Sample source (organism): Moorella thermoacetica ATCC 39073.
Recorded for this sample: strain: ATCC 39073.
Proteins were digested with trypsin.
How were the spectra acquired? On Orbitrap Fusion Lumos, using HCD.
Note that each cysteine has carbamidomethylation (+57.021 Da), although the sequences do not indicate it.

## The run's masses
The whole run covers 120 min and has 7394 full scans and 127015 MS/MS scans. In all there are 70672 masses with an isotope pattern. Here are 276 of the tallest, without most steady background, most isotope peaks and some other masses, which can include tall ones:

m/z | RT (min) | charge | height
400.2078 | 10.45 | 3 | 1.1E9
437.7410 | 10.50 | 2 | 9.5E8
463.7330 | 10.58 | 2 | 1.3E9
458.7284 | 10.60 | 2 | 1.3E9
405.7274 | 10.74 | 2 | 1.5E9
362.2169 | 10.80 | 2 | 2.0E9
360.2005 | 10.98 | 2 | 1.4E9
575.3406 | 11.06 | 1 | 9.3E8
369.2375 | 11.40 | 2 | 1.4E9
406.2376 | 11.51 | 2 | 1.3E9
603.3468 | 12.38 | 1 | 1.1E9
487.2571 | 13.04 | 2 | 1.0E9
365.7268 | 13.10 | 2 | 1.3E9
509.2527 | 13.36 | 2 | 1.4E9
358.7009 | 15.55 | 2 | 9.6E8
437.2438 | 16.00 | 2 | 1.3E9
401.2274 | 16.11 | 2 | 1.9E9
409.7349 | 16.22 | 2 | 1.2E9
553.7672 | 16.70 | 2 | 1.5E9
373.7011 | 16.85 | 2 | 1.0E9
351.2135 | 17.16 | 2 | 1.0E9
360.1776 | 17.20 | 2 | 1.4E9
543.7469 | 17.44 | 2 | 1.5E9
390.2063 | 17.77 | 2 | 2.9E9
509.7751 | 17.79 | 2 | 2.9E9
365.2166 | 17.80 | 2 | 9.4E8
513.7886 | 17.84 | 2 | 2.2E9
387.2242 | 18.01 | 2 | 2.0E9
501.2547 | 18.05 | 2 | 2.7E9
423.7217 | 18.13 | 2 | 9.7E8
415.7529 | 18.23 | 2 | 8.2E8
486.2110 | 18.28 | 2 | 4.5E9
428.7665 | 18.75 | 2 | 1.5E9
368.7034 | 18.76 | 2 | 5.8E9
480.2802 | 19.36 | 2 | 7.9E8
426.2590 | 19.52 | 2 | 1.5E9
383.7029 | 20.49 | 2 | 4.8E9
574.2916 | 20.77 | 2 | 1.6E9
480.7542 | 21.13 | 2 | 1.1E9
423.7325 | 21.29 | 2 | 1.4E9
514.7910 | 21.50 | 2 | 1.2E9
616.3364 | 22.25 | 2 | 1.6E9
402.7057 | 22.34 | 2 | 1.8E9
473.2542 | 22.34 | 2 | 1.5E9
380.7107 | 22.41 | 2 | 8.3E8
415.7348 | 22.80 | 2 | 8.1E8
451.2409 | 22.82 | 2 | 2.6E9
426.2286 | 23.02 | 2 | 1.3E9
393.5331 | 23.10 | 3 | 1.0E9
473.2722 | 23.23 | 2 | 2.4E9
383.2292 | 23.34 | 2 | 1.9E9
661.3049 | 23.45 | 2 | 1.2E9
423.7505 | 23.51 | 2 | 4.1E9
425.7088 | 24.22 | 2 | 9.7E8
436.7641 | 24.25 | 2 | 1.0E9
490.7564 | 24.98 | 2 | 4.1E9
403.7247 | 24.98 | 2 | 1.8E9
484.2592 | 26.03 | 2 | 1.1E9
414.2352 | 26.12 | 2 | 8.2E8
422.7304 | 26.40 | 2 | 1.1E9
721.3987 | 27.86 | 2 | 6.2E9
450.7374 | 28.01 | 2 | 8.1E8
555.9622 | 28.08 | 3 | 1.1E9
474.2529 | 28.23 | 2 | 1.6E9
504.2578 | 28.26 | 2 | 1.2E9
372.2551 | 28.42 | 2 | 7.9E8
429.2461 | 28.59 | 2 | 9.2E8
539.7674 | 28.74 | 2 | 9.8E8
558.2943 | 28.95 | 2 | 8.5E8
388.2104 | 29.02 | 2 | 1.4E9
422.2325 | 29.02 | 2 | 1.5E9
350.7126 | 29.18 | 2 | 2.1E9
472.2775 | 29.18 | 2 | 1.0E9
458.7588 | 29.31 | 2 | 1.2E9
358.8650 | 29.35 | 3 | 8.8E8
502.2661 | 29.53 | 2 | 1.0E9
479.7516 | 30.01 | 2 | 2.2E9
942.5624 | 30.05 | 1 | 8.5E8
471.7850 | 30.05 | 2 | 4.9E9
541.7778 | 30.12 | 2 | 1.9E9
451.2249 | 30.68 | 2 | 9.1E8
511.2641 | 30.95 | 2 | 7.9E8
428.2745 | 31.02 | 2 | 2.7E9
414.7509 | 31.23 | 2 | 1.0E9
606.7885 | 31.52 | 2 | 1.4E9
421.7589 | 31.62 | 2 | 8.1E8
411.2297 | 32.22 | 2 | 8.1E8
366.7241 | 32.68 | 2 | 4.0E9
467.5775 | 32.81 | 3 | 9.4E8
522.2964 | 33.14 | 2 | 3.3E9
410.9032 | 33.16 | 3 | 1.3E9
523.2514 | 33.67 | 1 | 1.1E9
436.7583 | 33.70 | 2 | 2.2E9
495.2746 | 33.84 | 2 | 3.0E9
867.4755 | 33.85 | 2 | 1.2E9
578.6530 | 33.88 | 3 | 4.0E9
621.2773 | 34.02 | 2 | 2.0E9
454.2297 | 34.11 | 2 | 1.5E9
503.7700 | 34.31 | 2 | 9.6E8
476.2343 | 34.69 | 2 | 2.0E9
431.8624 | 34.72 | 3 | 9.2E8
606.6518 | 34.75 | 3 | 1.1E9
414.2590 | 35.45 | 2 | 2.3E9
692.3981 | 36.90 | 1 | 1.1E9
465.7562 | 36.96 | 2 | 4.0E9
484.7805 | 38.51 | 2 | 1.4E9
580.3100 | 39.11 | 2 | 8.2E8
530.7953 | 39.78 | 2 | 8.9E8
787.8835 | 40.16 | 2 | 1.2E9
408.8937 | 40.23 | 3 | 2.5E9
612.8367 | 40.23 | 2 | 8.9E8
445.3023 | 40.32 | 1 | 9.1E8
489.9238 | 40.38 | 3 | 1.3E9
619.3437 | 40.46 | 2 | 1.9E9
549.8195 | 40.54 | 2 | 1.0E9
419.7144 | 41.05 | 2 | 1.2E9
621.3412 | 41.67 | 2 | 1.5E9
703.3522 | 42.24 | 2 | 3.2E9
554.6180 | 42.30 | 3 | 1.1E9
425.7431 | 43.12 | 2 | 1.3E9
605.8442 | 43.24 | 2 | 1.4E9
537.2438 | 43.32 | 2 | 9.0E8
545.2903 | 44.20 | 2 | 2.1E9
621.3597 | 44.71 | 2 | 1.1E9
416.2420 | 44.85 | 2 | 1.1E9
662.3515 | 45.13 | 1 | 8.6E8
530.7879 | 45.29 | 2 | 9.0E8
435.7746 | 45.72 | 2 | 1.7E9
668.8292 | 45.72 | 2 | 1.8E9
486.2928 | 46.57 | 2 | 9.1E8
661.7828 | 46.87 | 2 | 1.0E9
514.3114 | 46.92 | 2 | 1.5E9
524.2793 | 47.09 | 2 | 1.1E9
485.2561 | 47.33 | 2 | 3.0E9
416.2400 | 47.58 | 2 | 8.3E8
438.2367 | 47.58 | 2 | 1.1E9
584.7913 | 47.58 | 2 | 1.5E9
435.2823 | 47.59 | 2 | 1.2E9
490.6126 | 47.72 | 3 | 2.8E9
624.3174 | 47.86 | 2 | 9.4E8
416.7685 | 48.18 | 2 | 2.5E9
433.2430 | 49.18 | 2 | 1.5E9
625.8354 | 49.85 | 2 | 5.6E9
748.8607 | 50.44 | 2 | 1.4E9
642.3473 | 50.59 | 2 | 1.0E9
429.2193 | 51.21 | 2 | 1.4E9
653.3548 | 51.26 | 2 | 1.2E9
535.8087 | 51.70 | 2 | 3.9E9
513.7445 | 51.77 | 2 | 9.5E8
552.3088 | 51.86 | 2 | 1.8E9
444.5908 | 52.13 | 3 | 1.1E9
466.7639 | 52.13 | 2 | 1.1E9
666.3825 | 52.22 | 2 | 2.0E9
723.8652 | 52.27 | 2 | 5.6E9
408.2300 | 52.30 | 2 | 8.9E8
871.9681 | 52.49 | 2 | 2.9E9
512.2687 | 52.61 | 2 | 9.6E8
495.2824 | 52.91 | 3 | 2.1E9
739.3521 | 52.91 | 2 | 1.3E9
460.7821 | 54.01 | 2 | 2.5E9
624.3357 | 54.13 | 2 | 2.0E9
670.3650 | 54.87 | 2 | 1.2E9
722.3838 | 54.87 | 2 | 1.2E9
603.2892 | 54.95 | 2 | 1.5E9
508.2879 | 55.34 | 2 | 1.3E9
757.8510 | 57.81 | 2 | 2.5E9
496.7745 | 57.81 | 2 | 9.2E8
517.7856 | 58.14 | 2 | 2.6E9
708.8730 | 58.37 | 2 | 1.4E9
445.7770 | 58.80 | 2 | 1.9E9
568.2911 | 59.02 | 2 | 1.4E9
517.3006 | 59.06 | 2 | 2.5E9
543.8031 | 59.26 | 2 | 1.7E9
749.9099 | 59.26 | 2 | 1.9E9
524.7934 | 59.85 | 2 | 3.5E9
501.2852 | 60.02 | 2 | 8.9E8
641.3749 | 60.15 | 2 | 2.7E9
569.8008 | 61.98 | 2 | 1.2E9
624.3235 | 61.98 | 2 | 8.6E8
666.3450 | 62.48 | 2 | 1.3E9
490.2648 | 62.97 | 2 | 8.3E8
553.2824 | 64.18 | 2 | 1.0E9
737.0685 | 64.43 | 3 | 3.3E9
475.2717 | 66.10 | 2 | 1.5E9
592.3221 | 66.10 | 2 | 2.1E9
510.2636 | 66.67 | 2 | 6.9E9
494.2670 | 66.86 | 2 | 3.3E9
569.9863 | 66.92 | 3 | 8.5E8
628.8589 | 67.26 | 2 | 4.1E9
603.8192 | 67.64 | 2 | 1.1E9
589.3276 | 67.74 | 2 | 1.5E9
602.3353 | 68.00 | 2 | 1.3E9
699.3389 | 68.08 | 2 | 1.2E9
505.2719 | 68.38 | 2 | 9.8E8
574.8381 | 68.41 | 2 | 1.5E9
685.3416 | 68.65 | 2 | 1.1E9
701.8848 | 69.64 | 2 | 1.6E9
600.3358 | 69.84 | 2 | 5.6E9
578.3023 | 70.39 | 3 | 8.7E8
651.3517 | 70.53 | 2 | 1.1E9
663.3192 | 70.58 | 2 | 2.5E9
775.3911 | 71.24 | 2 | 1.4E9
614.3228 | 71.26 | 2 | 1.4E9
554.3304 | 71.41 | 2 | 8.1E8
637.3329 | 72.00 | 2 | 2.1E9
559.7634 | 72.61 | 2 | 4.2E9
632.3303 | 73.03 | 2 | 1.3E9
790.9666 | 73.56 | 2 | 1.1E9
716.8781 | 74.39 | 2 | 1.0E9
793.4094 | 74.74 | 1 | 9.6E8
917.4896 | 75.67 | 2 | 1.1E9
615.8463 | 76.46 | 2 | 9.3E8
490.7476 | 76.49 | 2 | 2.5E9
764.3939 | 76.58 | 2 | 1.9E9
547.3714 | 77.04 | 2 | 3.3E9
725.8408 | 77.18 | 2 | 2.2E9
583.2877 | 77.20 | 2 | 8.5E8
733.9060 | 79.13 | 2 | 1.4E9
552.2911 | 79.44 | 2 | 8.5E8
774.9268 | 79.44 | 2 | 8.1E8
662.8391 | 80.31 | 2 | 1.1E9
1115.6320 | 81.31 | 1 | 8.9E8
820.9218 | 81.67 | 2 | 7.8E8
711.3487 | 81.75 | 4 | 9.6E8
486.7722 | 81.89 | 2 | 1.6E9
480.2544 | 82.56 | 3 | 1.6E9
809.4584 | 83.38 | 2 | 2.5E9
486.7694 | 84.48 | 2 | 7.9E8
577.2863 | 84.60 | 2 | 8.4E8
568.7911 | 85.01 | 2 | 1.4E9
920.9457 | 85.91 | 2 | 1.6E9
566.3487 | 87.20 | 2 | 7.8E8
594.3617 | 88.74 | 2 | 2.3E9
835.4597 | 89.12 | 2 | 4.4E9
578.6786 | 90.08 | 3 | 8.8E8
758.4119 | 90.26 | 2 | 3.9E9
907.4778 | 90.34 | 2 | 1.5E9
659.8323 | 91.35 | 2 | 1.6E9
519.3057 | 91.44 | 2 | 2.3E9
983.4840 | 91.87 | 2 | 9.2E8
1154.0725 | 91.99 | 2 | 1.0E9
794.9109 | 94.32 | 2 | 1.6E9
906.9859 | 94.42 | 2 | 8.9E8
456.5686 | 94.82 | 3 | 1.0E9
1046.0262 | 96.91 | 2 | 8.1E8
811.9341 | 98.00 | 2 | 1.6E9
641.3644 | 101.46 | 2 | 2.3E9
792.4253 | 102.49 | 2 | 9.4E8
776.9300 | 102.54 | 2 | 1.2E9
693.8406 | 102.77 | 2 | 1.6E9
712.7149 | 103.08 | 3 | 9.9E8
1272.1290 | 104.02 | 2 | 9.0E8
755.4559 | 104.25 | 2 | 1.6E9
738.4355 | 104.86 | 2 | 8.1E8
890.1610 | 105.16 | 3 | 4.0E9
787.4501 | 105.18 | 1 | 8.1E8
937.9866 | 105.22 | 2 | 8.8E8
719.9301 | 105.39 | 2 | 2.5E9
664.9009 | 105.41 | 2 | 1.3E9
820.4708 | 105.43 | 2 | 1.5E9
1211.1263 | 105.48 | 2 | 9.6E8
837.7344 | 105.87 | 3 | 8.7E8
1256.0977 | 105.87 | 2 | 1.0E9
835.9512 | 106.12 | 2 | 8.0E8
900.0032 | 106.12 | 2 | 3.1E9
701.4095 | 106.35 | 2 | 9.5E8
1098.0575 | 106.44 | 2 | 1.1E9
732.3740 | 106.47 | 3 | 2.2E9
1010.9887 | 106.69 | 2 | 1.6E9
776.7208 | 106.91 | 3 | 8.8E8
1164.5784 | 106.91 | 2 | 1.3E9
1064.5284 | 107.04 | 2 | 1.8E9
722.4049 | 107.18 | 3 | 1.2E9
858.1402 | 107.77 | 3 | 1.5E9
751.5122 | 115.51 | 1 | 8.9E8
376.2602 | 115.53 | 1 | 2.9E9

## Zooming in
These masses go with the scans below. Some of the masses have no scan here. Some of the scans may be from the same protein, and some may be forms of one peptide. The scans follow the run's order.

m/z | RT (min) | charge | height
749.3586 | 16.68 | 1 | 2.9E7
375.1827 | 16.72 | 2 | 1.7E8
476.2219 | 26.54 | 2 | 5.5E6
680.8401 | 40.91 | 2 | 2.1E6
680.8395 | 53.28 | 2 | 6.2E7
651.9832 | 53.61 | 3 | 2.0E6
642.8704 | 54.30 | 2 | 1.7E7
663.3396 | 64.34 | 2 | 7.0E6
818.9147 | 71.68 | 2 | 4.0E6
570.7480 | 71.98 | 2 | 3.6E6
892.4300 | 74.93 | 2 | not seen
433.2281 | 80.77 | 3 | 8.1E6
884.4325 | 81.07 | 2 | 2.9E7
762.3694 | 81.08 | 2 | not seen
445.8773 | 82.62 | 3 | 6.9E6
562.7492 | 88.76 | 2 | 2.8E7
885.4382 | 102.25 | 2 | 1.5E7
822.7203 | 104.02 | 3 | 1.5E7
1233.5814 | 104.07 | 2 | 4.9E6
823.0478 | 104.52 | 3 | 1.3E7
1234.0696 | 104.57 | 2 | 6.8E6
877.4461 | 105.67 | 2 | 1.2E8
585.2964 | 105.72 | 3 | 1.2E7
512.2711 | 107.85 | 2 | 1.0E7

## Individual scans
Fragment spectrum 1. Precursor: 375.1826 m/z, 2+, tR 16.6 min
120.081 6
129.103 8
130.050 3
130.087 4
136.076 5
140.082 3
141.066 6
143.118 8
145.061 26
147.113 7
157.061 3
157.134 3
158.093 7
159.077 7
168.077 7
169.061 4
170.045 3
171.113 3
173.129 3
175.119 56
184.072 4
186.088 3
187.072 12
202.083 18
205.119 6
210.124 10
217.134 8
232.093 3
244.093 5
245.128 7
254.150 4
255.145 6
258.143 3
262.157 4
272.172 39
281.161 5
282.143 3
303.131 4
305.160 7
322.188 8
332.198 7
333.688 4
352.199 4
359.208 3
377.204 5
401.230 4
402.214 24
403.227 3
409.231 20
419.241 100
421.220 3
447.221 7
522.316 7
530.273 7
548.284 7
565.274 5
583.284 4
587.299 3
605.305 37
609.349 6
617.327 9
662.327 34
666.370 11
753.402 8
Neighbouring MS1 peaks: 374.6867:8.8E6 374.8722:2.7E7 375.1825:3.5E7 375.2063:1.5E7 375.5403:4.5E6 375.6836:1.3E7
Fragment ions: 175.119 [y1] | 322.188 [y2] | 419.241 [y3] | 548.284 [y4] | 605.305 [y5] | 662.327 [y6] | 145.061 [b2] | 202.083 [b3] | 158.093 [y1-NH3] | 305.160 [y2-NH3] | 401.230 [y3-H2O] | 402.214 [y3-NH3] | 530.273 [y4-H2O] | 587.299 [y5-H2O] | 184.072 [b3-H2O] | 159.077 [internal GE-CO] | 169.061 [internal GE-H2O] | 187.072 [internal GE] | 217.134 [internal PF-CO] | 244.093 [internal GGE] | 245.128 [internal PF] | 120.081 [imm(F)]
Match: SGGEPFR - very high
From: Radical SAM (Moth_0231, Q2RLX3)

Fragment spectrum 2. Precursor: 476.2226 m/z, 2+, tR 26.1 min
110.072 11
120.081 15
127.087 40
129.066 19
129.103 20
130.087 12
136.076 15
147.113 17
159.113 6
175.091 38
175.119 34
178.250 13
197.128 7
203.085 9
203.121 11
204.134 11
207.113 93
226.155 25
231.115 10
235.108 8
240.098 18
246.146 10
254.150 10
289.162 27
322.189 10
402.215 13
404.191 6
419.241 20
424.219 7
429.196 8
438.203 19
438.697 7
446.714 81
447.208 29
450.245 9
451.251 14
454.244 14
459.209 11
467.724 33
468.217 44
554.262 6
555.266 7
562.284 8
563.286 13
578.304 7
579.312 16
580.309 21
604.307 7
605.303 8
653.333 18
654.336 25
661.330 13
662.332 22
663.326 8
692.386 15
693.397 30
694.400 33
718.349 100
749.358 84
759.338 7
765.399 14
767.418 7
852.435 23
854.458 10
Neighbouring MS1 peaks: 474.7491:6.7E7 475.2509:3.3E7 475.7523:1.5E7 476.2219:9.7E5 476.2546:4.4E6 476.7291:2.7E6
Compared with scan 1, the neutral mass is about 202.08 Da heavier. Shared peaks include scan 1's y1, y2, y3, y5 and y6.
Fragment ions: 175.119 [y1] | 322.189 [y2] | 419.241 [y3] | 605.303 [y5] | 662.332 [y6] | 749.358 [y7] | 203.085 [b2] | 402.215 [y3-NH3] | 175.091 [a2] | 120.081 [imm(F)]
Match: AMSGGEPFR - very high
From: Radical SAM (Moth_0231, Q2RLX3)

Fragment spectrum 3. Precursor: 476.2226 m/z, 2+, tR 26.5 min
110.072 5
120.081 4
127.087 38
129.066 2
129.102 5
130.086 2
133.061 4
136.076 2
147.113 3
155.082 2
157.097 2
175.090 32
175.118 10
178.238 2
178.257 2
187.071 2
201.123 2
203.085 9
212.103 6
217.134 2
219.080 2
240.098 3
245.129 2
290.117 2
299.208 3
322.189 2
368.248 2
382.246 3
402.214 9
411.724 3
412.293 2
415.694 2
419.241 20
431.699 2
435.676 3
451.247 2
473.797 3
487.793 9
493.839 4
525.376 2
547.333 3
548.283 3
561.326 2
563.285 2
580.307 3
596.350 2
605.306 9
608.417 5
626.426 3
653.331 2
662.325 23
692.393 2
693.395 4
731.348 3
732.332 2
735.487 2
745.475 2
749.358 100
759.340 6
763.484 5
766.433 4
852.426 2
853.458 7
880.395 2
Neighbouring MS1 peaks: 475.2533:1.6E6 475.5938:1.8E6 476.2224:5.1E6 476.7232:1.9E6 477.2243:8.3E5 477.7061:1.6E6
Same precursor as scan 2 and at about the same time. Recurring here: scan 2's b2, y1, y2, y3, y5, y6 and y7.
Fragment ions: 175.118 [y1] | 322.189 [y2] | 419.241 [y3] | 548.283 [y4] | 605.306 [y5] | 662.325 [y6] | 749.358 [y7] | 880.395 [y8] | 203.085 [b2] | 290.117 [b3] | 402.214 [y3-NH3] | 731.348 [y7-H2O] | 732.332 [y7-NH3] | 431.699 [y8-H2O²⁺] | 175.090 [a2] | 187.071 [internal GE] | 217.134 [internal PF-CO] | 219.080 [internal MS] | 245.129 [internal PF] | 120.081 [imm(F)]
Match: AMSGGEPFR - very high
From: Radical SAM (Moth_0231, Q2RLX3)

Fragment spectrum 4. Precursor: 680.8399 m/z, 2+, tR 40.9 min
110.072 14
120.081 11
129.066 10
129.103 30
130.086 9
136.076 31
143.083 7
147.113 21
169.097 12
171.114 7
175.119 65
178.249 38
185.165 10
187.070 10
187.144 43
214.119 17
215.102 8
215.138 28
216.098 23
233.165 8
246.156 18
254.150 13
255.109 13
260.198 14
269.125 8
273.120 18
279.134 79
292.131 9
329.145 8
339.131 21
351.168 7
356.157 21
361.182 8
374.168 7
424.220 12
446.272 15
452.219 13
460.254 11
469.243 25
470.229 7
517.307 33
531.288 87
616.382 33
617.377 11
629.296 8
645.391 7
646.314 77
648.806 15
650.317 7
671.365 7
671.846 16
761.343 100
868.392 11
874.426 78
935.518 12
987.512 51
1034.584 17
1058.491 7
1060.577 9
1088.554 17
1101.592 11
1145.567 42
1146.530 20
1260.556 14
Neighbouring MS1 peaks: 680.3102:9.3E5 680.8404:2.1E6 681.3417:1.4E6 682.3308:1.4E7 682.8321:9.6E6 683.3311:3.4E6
Fragment ions: 175.119 [y1] | 361.182 [y3] | 460.254 [y4] | 531.288 [y5] | 646.314 [y6] | 761.343 [y7] | 874.426 [y8] | 987.512 [y9] | 1088.554 [y10] | 216.098 [b2] | 273.120 [b3] | 374.168 [b4] | 255.109 [b3-H2O] | 356.157 [b4-H2O] | 469.243 [b5-H2O] | 470.229 [b5-NH3] | 171.114 [internal AV] | 187.070 [internal DA] | 187.144 [internal TL-CO] | 215.138 [internal TL]
Match: TNGTLIDDAVADR - very high
From: Radical SAM (Moth_0231, Q2RLX3)

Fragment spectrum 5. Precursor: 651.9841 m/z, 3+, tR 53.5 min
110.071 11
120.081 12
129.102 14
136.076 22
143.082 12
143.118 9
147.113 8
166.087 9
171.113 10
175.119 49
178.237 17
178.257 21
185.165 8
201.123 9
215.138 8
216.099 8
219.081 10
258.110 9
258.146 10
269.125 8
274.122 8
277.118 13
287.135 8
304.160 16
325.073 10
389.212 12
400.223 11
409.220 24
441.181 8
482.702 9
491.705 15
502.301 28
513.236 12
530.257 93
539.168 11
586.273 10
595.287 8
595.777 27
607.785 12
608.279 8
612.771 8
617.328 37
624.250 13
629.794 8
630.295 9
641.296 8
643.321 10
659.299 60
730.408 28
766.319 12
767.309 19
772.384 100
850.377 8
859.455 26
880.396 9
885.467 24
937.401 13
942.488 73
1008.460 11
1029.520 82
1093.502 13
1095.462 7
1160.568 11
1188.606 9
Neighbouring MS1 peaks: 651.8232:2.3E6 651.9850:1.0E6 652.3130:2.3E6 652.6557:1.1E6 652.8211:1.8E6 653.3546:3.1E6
Fragment ions: 175.119 [y1] | 389.212 [y3] | 502.301 [y4] | 617.328 [y5] | 730.408 [y6] | 859.455 [y7] | 1188.606 [y10] | 258.110 [b3] | 766.319 [b7] | 441.181 [b8²⁺] | 491.705 [b9²⁺] | 612.771 [b11²⁺] | 482.702 [b9-H2O²⁺] | 110.071 [imm(H)] | 136.076 [imm(Y)]
Match: AGEYAHHDTLELDLVDR - very high
From: Radical SAM (Moth_0231, Q2RLX3)

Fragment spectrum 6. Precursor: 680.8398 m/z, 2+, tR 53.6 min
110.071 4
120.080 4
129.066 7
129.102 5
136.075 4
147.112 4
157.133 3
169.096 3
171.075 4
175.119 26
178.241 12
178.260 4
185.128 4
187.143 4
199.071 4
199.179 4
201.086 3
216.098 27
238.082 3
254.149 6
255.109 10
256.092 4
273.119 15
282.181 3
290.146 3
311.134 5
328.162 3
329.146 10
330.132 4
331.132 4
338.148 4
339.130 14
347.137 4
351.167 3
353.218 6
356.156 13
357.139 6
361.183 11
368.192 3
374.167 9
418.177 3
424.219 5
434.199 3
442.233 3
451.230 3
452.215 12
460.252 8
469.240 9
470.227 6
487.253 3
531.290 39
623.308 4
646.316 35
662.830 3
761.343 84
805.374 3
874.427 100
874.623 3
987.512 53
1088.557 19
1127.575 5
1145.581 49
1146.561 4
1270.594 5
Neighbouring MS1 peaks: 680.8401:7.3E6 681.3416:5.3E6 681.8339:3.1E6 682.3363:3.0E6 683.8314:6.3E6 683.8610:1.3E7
The same precursor as scan 4, but 13 min later. Recurring here: scan 4's y3, y4, y5, y6, y7, y8, y9 and y10.
Fragment ions: 175.119 [y1] | 290.146 [y2] | 361.183 [y3] | 460.252 [y4] | 531.290 [y5] | 646.316 [y6] | 761.343 [y7] | 874.427 [y8] | 987.512 [y9] | 1088.557 [y10] | 1145.581 [y11] | 216.098 [b2] | 273.119 [b3] | 374.167 [b4] | 487.253 [b5] | 1127.575 [y11-H2O] | 199.071 [b2-NH3] | 255.109 [b3-H2O] | 256.092 [b3-NH3] | 356.156 [b4-H2O] | 357.139 [b4-NH3] | 469.240 [b5-H2O] | 470.227 [b5-NH3]
Match: TNGTLIDDAVADR - very high
From: Radical SAM (Moth_0231, Q2RLX3)

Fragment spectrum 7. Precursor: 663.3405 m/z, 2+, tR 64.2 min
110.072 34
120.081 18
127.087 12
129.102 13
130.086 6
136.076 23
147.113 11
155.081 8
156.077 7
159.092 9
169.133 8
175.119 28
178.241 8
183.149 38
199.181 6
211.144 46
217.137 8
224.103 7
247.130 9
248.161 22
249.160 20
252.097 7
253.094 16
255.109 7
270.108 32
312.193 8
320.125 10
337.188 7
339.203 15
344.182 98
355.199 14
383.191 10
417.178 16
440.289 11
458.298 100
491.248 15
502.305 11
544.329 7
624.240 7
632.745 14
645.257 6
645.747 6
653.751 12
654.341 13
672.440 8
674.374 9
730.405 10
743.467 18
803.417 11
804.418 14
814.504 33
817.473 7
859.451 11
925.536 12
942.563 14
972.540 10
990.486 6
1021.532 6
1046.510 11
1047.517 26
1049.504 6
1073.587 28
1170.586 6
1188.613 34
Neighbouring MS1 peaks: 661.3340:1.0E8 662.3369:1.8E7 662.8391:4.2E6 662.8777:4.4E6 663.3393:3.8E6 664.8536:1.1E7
Relative to scan 5, this peptide measures about 628.26 Da lighter. Shared peaks include that scan's y1, y4, y6, y7 and y10.
Fragment ions: 175.119 [y1] | 502.305 [y4] | 730.405 [y6] | 859.451 [y7] | 972.540 [y8] | 1073.587 [y9] | 1188.613 [y10] | 253.094 [b2] | 654.341 [p-H2O²⁺] | 110.072 [imm(H)]
Match: HDTLELDLVDR - very high
From: Radical SAM (Moth_0231, Q2RLX3)

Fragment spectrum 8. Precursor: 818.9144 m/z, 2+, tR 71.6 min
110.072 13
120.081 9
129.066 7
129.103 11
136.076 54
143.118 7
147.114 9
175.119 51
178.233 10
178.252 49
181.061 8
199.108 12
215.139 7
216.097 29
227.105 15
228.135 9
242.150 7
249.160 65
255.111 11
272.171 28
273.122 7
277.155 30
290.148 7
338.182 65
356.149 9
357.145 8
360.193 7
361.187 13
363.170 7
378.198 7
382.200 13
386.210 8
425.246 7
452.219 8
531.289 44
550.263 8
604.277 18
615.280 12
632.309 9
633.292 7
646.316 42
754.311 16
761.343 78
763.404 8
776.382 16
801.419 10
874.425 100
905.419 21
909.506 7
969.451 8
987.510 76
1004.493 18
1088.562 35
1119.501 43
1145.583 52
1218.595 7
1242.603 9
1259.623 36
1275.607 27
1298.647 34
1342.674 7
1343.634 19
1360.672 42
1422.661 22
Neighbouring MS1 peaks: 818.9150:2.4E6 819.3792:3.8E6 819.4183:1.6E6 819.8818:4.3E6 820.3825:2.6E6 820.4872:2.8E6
Compared with scan 4, this peptide measures about 276.15 Da heavier. The peaks in common include scan 4's y1, y3, y5, y6, y7, y8, y9 and y10.
Fragment ions: 175.119 [y1] | 290.148 [y2] | 361.187 [y3] | 531.289 [y5] | 646.316 [y6] | 761.343 [y7] | 874.425 [y8] | 987.510 [y9] | 1088.562 [y10] | 1145.583 [y11] | 1259.623 [y12] | 1360.672 [y13] | 277.155 [b2] | 763.404 [b7] | 273.122 [y2-NH3] | 1242.603 [y12-NH3] | 1342.674 [y13-H2O] | 1343.634 [y13-NH3] | 360.193 [b3-H2O] | 632.309 [b6-H2O] | 633.292 [b6-NH3] | 249.160 [a2] | 215.139 [internal TL] | 216.097 [internal TN] | 242.150 [internal AVA] | 136.076 [imm(Y)]
Match: LYTNGTLIDDAVADR - very high
From: Radical SAM (Moth_0231, Q2RLX3)

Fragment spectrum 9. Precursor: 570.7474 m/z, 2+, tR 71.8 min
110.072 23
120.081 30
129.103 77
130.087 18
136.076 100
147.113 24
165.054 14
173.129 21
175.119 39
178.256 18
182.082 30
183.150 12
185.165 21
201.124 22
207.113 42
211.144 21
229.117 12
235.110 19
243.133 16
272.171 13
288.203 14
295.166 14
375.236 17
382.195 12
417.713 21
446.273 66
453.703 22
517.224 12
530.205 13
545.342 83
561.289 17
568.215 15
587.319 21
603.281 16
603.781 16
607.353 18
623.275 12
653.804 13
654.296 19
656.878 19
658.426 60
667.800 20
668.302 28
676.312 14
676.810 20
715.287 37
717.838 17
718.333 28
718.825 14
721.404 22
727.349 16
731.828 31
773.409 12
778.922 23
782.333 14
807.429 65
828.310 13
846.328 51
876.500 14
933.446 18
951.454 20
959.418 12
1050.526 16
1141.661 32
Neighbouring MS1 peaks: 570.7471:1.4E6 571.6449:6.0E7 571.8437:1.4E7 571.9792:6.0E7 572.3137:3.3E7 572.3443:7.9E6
Fragment ions: 182.082 [y1] | 295.166 [y2] | 568.215 [b5] | 715.287 [b6] | 846.328 [b7] | 959.418 [b8] | 727.349 [y6-CH4SO] | 782.333 [b7-CH4SO] | 828.310 [b7-H2O] | 110.072 [imm(H)] | 120.081 [imm(F)] | 136.076 [imm(Y)]
Match: HPDM(+15.99)AFMLY - low
From: Radical SAM (Moth_0231, Q2RLX3), if the peptide is right

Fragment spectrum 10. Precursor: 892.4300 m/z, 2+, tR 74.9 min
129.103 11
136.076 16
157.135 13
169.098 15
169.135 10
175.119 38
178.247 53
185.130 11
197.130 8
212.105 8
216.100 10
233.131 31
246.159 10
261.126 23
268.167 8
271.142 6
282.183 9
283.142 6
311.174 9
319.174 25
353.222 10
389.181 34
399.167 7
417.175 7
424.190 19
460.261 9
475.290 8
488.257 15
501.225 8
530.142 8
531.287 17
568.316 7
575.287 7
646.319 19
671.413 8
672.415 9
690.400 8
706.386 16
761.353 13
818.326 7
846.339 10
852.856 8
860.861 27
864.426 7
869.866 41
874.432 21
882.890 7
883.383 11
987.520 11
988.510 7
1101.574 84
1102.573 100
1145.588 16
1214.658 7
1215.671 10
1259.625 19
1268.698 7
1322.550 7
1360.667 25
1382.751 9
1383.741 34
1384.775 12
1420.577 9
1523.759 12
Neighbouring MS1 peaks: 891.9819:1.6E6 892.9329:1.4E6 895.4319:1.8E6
Compared with scan 8, the neutral mass is about 147.03 Da heavier. Shared peaks include scan 8's y5, y6, y7, y8, y9, y11, y12 and y13. Moved by the same mass: that scan's b2 to 424.190 (b3 here).
Fragment ions: 175.119 [y1] | 531.287 [y5] | 646.319 [y6] | 761.353 [y7] | 874.432 [y8] | 987.520 [y9] | 1145.588 [y11] | 1259.625 [y12] | 1360.667 [y13] | 1523.759 [y14] | 261.126 [b2] | 424.190 [b3] | 197.130 [b2-CH4SO] | 575.287 [b5-CH4SO] | 233.131 [a2] | 136.076 [imm(Y)]
Match: M(+15.99)LYTNGTLIDDAVADR - very high
From: Radical SAM (Moth_0231, Q2RLX3)

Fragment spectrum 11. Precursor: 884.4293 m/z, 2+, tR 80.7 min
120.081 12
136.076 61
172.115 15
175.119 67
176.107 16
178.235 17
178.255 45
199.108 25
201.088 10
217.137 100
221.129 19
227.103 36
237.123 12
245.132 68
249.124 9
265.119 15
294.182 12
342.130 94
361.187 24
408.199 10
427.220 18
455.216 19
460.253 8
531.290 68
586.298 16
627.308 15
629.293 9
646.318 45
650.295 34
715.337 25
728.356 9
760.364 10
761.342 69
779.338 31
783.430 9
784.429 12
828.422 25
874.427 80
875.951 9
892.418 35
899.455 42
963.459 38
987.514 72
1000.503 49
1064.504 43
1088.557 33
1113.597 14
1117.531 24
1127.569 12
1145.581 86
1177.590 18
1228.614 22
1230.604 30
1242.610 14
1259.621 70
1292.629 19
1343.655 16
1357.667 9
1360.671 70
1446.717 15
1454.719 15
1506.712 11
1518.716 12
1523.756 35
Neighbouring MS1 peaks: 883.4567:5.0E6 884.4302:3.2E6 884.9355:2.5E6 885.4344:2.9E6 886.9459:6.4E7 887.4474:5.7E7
Against scan 10, the neutral mass is about 16.00 Da lighter. Recurring here: scan 10's y5, y6, y7, y8, y9, y11, y12 and y13. Moved by the same mass: scan 10's b2 to 245.132, b3 to 408.199.
Fragment ions: 175.119 [y1] | 361.187 [y3] | 460.253 [y4] | 531.290 [y5] | 646.318 [y6] | 761.342 [y7] | 874.427 [y8] | 987.514 [y9] | 1088.557 [y10] | 1145.581 [y11] | 1259.621 [y12] | 1360.671 [y13] | 245.132 [b2] | 408.199 [b3] | 629.293 [y6-NH3] | 1127.569 [y11-H2O] | 1242.610 [y12-NH3] | 1343.655 [y13-NH3] | 1506.712 [y14-NH3] | 217.137 [a2] | 237.123 [internal YT-CO] | 265.119 [internal YT] | 136.076 [imm(Y)]
Match: MLYTNGTLIDDAVADR - very high
From: Radical SAM (Moth_0231, Q2RLX3)

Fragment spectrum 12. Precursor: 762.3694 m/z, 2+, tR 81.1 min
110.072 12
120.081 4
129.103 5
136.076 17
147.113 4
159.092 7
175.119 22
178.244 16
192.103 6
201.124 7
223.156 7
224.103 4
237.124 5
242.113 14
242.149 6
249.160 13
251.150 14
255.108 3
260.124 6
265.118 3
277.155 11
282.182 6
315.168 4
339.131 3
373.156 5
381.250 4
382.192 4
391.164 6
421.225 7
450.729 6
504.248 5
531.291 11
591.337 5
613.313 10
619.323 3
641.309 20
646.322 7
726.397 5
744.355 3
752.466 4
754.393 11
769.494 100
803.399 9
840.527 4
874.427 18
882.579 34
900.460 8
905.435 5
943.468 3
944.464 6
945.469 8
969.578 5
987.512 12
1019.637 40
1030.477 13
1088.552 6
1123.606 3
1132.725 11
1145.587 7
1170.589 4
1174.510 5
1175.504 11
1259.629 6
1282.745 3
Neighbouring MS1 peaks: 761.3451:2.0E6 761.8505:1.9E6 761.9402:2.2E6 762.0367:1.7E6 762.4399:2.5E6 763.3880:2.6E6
Compared with scan 8, this peptide measures about 113.09 Da lighter. The peaks in common include that scan's y1, y5, y6, y8, y9, y10, y11 and y12.
Fragment ions: 175.119 [y1] | 531.291 [y5] | 646.322 [y6] | 874.427 [y8] | 987.512 [y9] | 1088.552 [y10] | 1145.587 [y11] | 1259.629 [y12] | 265.118 [b2] | 237.124 [a2] | 136.076 [imm(Y)]
Match: YTNGTLIDDAVADR - very high
From: Radical SAM (Moth_0231, Q2RLX3)

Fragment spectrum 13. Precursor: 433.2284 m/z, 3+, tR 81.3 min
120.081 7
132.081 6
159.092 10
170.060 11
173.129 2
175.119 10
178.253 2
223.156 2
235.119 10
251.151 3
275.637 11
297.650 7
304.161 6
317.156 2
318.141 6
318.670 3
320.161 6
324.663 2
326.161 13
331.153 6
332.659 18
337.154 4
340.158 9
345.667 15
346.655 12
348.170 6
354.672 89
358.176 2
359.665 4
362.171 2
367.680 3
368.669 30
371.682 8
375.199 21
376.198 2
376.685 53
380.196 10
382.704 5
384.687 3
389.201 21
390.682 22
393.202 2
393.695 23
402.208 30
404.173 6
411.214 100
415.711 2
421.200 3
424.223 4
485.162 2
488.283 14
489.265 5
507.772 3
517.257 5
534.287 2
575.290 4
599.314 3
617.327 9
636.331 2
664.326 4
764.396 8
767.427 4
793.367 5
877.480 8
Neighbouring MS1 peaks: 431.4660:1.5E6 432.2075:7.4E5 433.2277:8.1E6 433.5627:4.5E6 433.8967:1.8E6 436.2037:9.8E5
Fragment ions: 175.119 [y1] | 304.161 [y2] | 375.199 [y3] | 488.283 [y4] | 617.327 [y5] | 764.396 [y6] | 382.704 [y6²⁺] | 877.480 [y7] | 507.772 [y8²⁺] | 421.200 [b3] | 534.287 [b4] | 358.176 [y3-NH3] | 599.314 [y5-H2O] | 393.202 [a3] | 120.081 [imm(F)] | 159.092 [imm(W)]
Match: WPHLFELAER - very high
From: Radical SAM (Moth_0231, Q2RLX3)

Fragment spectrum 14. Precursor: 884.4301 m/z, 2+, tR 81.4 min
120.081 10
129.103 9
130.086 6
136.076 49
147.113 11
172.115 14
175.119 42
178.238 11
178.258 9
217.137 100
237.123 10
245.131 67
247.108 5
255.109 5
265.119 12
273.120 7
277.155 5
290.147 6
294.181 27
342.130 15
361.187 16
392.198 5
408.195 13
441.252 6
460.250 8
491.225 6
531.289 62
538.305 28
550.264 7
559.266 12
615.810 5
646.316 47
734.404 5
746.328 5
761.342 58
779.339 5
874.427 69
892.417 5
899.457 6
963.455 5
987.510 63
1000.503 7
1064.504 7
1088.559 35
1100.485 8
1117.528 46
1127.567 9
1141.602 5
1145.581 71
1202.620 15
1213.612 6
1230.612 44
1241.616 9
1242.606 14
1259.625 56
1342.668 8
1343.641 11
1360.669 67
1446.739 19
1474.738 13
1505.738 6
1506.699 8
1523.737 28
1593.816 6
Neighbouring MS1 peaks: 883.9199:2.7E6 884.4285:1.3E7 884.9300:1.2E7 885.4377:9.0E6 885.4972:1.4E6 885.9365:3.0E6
Same precursor as scan 11. Recurring here: scan 11's y6, y7, y8, y9, y10, y11, y12 and y13.
Fragment ions: 175.119 [y1] | 290.147 [y2] | 361.187 [y3] | 460.250 [y4] | 531.289 [y5] | 646.316 [y6] | 761.342 [y7] | 874.427 [y8] | 987.510 [y9] | 1088.559 [y10] | 1145.581 [y11] | 1259.625 [y12] | 1360.669 [y13] | 1523.737 [y14] | 245.131 [b2] | 408.195 [b3] | 273.120 [y2-NH3] | 1127.567 [y11-H2O] | 1241.616 [y12-H2O] | 1242.606 [y12-NH3] | 1342.668 [y13-H2O] | 1343.641 [y13-NH3] | 1505.738 [y14-H2O] | 1506.699 [y14-NH3] | 217.137 [a2] | 237.123 [internal YT-CO] | 247.108 [internal YT-H2O] | 265.119 [internal YT] | 277.155 [internal LY] | 136.076 [imm(Y)]
Match: MLYTNGTLIDDAVADR - very high
From: Radical SAM (Moth_0231, Q2RLX3)

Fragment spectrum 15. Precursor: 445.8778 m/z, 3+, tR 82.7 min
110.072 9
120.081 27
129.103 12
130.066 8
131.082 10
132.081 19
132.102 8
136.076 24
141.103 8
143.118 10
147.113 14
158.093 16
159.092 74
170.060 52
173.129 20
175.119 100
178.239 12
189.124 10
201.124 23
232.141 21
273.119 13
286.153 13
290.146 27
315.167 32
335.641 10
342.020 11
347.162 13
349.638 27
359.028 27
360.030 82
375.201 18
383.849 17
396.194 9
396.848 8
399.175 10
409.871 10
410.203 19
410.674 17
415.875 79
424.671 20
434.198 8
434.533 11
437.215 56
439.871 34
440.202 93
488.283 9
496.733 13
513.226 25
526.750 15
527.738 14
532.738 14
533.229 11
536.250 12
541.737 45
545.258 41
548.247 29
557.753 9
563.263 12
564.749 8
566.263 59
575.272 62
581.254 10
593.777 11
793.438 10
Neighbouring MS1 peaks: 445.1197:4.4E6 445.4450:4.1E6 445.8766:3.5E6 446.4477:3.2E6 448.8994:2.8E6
Relative to scan 13, the neutral mass is about 37.95 Da heavier. Shared peaks include that scan's y1, y3 and y4. Shifted by that mass, divided by the ion's charge: scan 13's y8²⁺ to 526.750.
Fragment ions: 175.119 [y1] | 375.201 [y3] | 488.283 [y4] | 526.750 [y8²⁺] | 575.272 [y9²⁺] | 383.849 [y9³⁺] | 424.671 [b6²⁺] | 581.254 [b9²⁺] | 158.093 [y1-NH3] | 286.153 [y2-H2O] | 566.263 [y9-H2O²⁺] | 439.871 [p-H2O³⁺] | 440.202 [p-NH3³⁺] | 110.072 [imm(H)] | 120.081 [imm(F)] | 159.092 [imm(W)]
Match: WPHLFELAER with a calcium ion in place of two protons (+37.947 Da) (unlocalised) - high
From: Radical SAM (Moth_0231, Q2RLX3)

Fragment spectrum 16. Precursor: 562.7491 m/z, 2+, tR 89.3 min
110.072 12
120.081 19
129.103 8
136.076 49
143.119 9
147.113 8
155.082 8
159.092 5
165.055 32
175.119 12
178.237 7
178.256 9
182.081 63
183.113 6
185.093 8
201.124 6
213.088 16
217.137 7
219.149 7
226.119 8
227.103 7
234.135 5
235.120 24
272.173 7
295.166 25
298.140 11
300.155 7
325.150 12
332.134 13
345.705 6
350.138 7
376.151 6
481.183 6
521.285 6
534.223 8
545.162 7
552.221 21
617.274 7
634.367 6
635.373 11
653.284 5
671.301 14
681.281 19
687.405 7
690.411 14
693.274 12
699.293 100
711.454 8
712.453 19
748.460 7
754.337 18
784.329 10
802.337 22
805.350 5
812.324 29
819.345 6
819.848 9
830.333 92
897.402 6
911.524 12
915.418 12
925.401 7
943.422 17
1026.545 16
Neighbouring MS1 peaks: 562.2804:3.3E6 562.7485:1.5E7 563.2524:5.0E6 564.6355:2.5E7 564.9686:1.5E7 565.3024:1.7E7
Fragment ions: 182.081 [y1] | 295.166 [y2] | 235.120 [b2] | 481.183 [b4] | 552.221 [b5] | 699.293 [b6] | 830.333 [b7] | 943.422 [b8] | 332.134 [b3-H2O] | 681.281 [b6-H2O] | 812.324 [b7-H2O] | 925.401 [b8-H2O] | 671.301 [a6] | 802.337 [a7] | 915.418 [a8] | 185.093 [internal PD-CO] | 213.088 [internal PD] | 693.274 [internal PDMAFM] | 110.072 [imm(H)] | 120.081 [imm(F)] | 136.076 [imm(Y)]
Match: HPDMAFMLY - very high
From: Radical SAM (Moth_0231, Q2RLX3)

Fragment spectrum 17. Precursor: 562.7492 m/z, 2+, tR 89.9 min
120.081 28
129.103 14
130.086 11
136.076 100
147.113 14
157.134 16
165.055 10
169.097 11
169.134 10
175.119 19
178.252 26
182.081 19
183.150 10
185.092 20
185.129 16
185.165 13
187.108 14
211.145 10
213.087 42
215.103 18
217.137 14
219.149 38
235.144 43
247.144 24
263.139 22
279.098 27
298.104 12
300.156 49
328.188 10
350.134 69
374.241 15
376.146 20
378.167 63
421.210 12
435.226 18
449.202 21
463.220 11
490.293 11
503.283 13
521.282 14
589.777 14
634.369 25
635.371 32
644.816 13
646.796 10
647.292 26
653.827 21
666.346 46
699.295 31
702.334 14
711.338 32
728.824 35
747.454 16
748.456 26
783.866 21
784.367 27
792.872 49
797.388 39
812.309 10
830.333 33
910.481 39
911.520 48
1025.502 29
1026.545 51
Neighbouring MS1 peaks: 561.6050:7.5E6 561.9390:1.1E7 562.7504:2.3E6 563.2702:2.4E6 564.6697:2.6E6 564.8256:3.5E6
Fragment ions: 182.081 [y1] | 699.295 [b6] | 830.333 [b7] | 812.309 [b7-H2O] | 120.081 [imm(F)] | 136.076 [imm(Y)]
Match: HPDMAFMLY - low
From: Radical SAM (Moth_0231, Q2RLX3), if the peptide is right

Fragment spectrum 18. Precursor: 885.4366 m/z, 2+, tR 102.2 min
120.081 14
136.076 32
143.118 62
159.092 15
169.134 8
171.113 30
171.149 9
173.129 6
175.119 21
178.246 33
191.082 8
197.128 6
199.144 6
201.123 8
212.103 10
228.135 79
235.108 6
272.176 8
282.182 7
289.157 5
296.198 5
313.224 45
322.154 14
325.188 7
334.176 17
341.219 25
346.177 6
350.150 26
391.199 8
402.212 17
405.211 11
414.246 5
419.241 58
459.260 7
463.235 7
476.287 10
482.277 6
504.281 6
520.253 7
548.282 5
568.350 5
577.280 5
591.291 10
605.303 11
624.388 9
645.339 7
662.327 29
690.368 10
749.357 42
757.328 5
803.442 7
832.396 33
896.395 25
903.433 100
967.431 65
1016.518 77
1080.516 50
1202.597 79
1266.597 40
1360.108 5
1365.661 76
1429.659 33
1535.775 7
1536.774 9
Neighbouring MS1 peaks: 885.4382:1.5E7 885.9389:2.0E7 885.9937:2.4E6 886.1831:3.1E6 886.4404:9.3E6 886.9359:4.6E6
Compared with scan 2, the neutral mass is about 818.43 Da heavier. Shared peaks include that scan's y1, y3, y5, y6 and y7.
Fragment ions: 175.119 [y1] | 419.241 [y3] | 548.282 [y4] | 605.303 [y5] | 662.327 [y6] | 749.357 [y7] | 896.395 [y8] | 967.431 [y9] | 1080.516 [y10] | 1266.597 [y11] | 1429.659 [y12] | 171.113 [b2] | 228.135 [b3] | 341.219 [b4] | 504.281 [b5] | 690.368 [b6] | 803.442 [b7] | 402.212 [y3-NH3] | 832.396 [y8-CH4SO] | 903.433 [y9-CH4SO] | 1016.518 [y10-CH4SO] | 1202.597 [y11-CH4SO] | 1365.661 [y12-CH4SO] | 1535.775 [y14-CH4SO] | 143.118 [a2] | 313.224 [a4] | 476.287 [a5] | 322.154 [internal YW-CO] | 334.176 [internal GIY] | 350.150 [internal YW] | 463.235 [internal IYW] | 520.253 [internal GIYW] | 120.081 [imm(F)] | 136.076 [imm(Y)] | 159.092 [imm(W)] | 1536.774 [y14-CH4SO+i]
Match: AVGIYWLAM(+15.99)SGGEPFR - very high
From: Radical SAM (Moth_0231, Q2RLX3)

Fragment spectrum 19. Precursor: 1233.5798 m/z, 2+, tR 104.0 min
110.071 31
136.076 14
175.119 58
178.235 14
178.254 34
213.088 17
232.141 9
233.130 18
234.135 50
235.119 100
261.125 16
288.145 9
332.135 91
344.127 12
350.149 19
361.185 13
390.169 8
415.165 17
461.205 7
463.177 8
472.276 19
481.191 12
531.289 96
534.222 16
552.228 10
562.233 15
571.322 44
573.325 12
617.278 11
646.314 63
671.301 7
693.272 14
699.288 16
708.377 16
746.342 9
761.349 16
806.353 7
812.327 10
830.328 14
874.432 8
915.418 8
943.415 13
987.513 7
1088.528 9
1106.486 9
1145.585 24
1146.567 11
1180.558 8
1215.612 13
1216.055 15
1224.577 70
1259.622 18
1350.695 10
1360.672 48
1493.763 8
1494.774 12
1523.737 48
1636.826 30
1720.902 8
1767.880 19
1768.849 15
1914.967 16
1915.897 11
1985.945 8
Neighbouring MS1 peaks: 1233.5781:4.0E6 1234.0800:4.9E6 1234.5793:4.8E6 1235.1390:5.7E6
Relative to scan 14, the neutral mass is about 698.30 Da heavier. The peaks in common include scan 14's y6, y7, y8, y9, y11, y12, y13 and y14. Moved by the same mass: that scan's b2 to 943.415 (b8 here), b3 to 1106.486 (b9 here).
Fragment ions: 175.119 [y1] | 361.185 [y3] | 531.289 [y5] | 646.314 [y6] | 761.349 [y7] | 874.432 [y8] | 987.513 [y9] | 1145.585 [y11] | 1259.622 [y12] | 1360.672 [y13] | 1523.737 [y14] | 1636.826 [y15] | 1767.880 [y16] | 1985.945 [y18] | 235.119 [b2] | 350.149 [b3] | 481.191 [b4] | 552.228 [b5] | 699.288 [b6] | 830.328 [b7] | 943.415 [b8] | 1106.486 [b9] | 332.135 [b3-H2O] | 463.177 [b4-H2O] | 534.222 [b5-H2O] | 812.327 [b7-H2O] | 671.301 [a6] | 915.418 [a8] | 1224.577 [p-H2O²⁺] | 213.088 [internal PD] | 344.127 [internal PDM] | 415.165 [internal PDMA] | 562.233 [internal PDMAF] | 693.272 [internal PDMAFM] | 110.071 [imm(H)] | 136.076 [imm(Y)]
Match: HPDMAFMLYTNGTLIDDAVADR - very high
From: Radical SAM (Moth_0231, Q2RLX3)

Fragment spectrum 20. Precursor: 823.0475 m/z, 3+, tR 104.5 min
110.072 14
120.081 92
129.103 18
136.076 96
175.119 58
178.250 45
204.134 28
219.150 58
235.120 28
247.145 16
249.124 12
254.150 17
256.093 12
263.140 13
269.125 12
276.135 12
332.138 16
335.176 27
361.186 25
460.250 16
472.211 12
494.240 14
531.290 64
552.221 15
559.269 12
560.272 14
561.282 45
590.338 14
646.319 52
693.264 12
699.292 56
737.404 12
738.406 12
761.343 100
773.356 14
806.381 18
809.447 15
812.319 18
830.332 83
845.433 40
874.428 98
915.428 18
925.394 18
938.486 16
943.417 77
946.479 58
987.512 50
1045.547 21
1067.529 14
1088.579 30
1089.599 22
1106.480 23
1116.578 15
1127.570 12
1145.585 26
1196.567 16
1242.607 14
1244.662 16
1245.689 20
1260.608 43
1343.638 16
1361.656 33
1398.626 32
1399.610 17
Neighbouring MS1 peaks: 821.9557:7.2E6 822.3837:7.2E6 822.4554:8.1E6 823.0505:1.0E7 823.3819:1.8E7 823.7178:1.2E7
Against scan 19, the neutral mass is about 0.98 Da heavier. Recurring here: scan 19's y1, y3, y5, y6, y7, y8, y9 and y11. Shifted by that mass: that scan's y12 to 1260.608, y13 to 1361.656.
Fragment ions: 175.119 [y1] | 361.186 [y3] | 460.250 [y4] | 531.290 [y5] | 646.319 [y6] | 761.343 [y7] | 874.428 [y8] | 987.512 [y9] | 1145.585 [y11] | 1260.608 [y12] | 1361.656 [y13] | 235.120 [b2] | 552.221 [b5] | 699.292 [b6] | 830.332 [b7] | 943.417 [b8] | 472.211 [b8²⁺] | 1106.480 [b9] | 1127.570 [y11-H2O] | 1242.607 [y12-H2O] | 1343.638 [y13-H2O] | 332.138 [b3-H2O] | 812.319 [b7-H2O] | 915.428 [a8] | 110.072 [imm(H)] | 120.081 [imm(F)] | 136.076 [imm(Y)]
Match: HPDMAFMLYTN(+0.98)GTLIDDAVADR - high
From: Radical SAM (Moth_0231, Q2RLX3)

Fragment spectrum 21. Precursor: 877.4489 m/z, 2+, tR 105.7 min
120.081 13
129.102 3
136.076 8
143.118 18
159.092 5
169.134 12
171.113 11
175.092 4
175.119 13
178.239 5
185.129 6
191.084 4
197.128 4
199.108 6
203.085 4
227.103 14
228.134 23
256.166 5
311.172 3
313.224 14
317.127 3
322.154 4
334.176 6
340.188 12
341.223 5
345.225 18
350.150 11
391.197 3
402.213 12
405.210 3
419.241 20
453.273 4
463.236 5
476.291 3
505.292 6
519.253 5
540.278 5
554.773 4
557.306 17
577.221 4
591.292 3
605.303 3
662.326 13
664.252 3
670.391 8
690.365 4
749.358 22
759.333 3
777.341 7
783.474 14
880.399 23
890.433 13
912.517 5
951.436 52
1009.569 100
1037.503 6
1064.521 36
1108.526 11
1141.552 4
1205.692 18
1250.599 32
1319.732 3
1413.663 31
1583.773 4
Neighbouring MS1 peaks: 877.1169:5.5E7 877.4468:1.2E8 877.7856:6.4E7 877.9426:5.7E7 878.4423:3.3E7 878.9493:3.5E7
Relative to scan 18, the neutral mass is about 15.98 Da lighter. Recurring here: that scan's b2, b3, b6, y1, y3, y5, y6 and y7. Moved by the same mass: scan 18's y8 to 880.399, y9 to 951.436, y10 to 1064.521, y11 to 1250.599, y12 to 1413.663.
Fragment ions: 175.119 [y1] | 419.241 [y3] | 605.303 [y5] | 662.326 [y6] | 749.358 [y7] | 880.399 [y8] | 951.436 [y9] | 1064.521 [y10] | 1250.599 [y11] | 1413.663 [y12] | 1583.773 [y14] | 171.113 [b2] | 228.134 [b3] | 690.365 [b6] | 402.213 [y3-NH3] | 143.118 [a2] | 175.092 [internal AM-CO] | 185.129 [internal LA] | 199.108 [internal EP-CO] | 203.085 [internal AM] | 227.103 [internal EP] | 322.154 [internal YW-CO] | 334.176 [internal GIY] | 350.150 [internal YW] | 463.236 [internal IYW] | 120.081 [imm(F)] | 136.076 [imm(Y)] | 159.092 [imm(W)]
Match: AVGIYWLAMSGGEPFR - high
From: Radical SAM (Moth_0231, Q2RLX3)
Likely also present: SMDKDSILFAMANPVPEILPDVAR, charge 3, m/z 877.11; its peaks: 345.225 [y3] | 557.306 [y5] | 670.391 [y6] | 777.341 [b7] | 783.474 [y7] | 890.433 [b8] | 912.517 [y8] | 1009.569 [y9] | 1037.503 [b9] | 1205.692 [y11] | 1319.732 [y12]

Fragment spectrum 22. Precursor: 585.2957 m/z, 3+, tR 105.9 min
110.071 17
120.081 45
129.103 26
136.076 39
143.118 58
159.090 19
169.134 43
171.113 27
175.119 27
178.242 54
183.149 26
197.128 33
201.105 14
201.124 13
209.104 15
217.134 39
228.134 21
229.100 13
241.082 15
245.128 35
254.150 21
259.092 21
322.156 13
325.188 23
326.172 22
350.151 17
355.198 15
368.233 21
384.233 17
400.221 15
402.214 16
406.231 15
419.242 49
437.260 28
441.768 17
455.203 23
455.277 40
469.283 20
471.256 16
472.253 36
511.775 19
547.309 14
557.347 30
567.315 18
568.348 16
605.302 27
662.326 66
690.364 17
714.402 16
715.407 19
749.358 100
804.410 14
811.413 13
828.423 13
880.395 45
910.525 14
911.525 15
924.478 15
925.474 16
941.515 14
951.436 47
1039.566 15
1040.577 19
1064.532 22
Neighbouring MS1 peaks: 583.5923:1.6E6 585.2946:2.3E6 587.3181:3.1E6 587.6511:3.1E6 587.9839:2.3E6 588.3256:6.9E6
Same neutral mass as scan 21, in a different charge state and at about the same time. The peaks in common include scan 21's y1, y3, y5, y6, y7, y8, y9 and y10.
Fragment ions: 175.119 [y1] | 419.242 [y3] | 605.302 [y5] | 662.326 [y6] | 749.358 [y7] | 880.395 [y8] | 951.436 [y9] | 1064.532 [y10] | 171.113 [b2] | 228.134 [b3] | 690.364 [b6] | 402.214 [y3-NH3] | 143.118 [a2] | 120.081 [imm(F)] | 136.076 [imm(Y)] | 159.090 [imm(W)]
Match: AVGIYWLAMSGGEPFR - very high
From: Radical SAM (Moth_0231, Q2RLX3)

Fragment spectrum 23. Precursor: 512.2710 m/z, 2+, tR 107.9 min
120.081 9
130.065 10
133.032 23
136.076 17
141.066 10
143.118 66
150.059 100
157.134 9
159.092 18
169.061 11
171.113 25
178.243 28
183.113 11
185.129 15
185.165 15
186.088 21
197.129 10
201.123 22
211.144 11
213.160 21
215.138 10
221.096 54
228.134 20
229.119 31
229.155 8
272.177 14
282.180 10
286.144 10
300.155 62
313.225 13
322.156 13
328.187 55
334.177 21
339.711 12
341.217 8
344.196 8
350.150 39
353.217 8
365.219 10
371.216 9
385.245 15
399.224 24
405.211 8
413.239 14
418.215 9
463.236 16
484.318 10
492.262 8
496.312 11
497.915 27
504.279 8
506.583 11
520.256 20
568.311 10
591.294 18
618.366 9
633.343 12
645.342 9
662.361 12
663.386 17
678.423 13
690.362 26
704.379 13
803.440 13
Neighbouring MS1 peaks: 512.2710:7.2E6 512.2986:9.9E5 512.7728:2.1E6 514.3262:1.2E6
Relative to scan 22, this peptide measures about 730.34 Da lighter. Recurring here: scan 22's b2, b3 and b6. Shifted by that mass: that scan's y8 to 150.059 (y1 here), y9 to 221.096 (y2 here).
Fragment ions: 150.059 [y1] | 221.096 [y2] | 334.177 [y3] | 520.256 [y4] | 171.113 [b2] | 228.134 [b3] | 341.217 [b4] | 504.279 [b5] | 690.362 [b6] | 803.440 [b7] | 143.118 [a2] | 313.225 [a4] | 662.361 [a6] | 463.236 [internal IYW] | 136.076 [imm(Y)] | 159.092 [imm(W)]
Match: AVGIYWLAM - very high
From: Radical SAM (Moth_0231, Q2RLX3)

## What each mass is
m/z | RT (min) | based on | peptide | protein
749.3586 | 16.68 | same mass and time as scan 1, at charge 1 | SGGEPFR | Radical SAM (Q2RLX3)
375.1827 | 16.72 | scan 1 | SGGEPFR | Radical SAM (Q2RLX3)
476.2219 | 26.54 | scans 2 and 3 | AMSGGEPFR | Radical SAM (Q2RLX3)
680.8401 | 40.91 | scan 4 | TNGTLIDDAVADR | Radical SAM (Q2RLX3)
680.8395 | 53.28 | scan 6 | TNGTLIDDAVADR | Radical SAM (Q2RLX3)
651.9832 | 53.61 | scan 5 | AGEYAHHDTLELDLVDR | Radical SAM (Q2RLX3)
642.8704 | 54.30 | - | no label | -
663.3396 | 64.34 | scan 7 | HDTLELDLVDR | Radical SAM (Q2RLX3)
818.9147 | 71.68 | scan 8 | LYTNGTLIDDAVADR | Radical SAM (Q2RLX3)
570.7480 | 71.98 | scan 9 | HPDM(+15.99)AFMLY (uncertain) | Radical SAM (Q2RLX3), if the peptide is right
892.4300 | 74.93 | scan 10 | M(+15.99)LYTNGTLIDDAVADR | Radical SAM (Q2RLX3)
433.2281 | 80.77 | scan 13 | WPHLFELAER | Radical SAM (Q2RLX3)
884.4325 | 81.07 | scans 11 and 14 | MLYTNGTLIDDAVADR | Radical SAM (Q2RLX3)
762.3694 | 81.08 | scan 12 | YTNGTLIDDAVADR | Radical SAM (Q2RLX3)
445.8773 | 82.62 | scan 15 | WPHLFELAER with a calcium ion in place of two protons (+37.947 Da) (unlocalised) | Radical SAM (Q2RLX3)
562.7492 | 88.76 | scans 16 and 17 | HPDMAFMLY | Radical SAM (Q2RLX3)
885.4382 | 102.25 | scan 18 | AVGIYWLAM(+15.99)SGGEPFR | Radical SAM (Q2RLX3)
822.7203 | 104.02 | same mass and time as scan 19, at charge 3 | HPDMAFMLYTNGTLIDDAVADR | Radical SAM (Q2RLX3)
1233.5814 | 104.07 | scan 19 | HPDMAFMLYTNGTLIDDAVADR | Radical SAM (Q2RLX3)
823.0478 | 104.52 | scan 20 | HPDMAFMLYTN(+0.98)GTLIDDAVADR | Radical SAM (Q2RLX3)
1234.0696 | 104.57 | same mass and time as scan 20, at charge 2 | HPDMAFMLYTN(+0.98)GTLIDDAVADR | Radical SAM (Q2RLX3)
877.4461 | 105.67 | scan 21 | AVGIYWLAMSGGEPFR | Radical SAM (Q2RLX3)
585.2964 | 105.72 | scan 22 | AVGIYWLAMSGGEPFR | Radical SAM (Q2RLX3)
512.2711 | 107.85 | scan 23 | AVGIYWLAM | Radical SAM (Q2RLX3)

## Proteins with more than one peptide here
- Scans 1, 2, 3, 4, 5, 6, 7, 8, 10, 11, 12, 13, 14, 15, 16, 18, 19, 20, 21, 22 and 23: 13 peptides of Radical SAM (Moth_0231, Q2RLX3). These scans cover residues 151-167 and 174-221 of its 479 residues. Scans 9 and 17 may belong here too.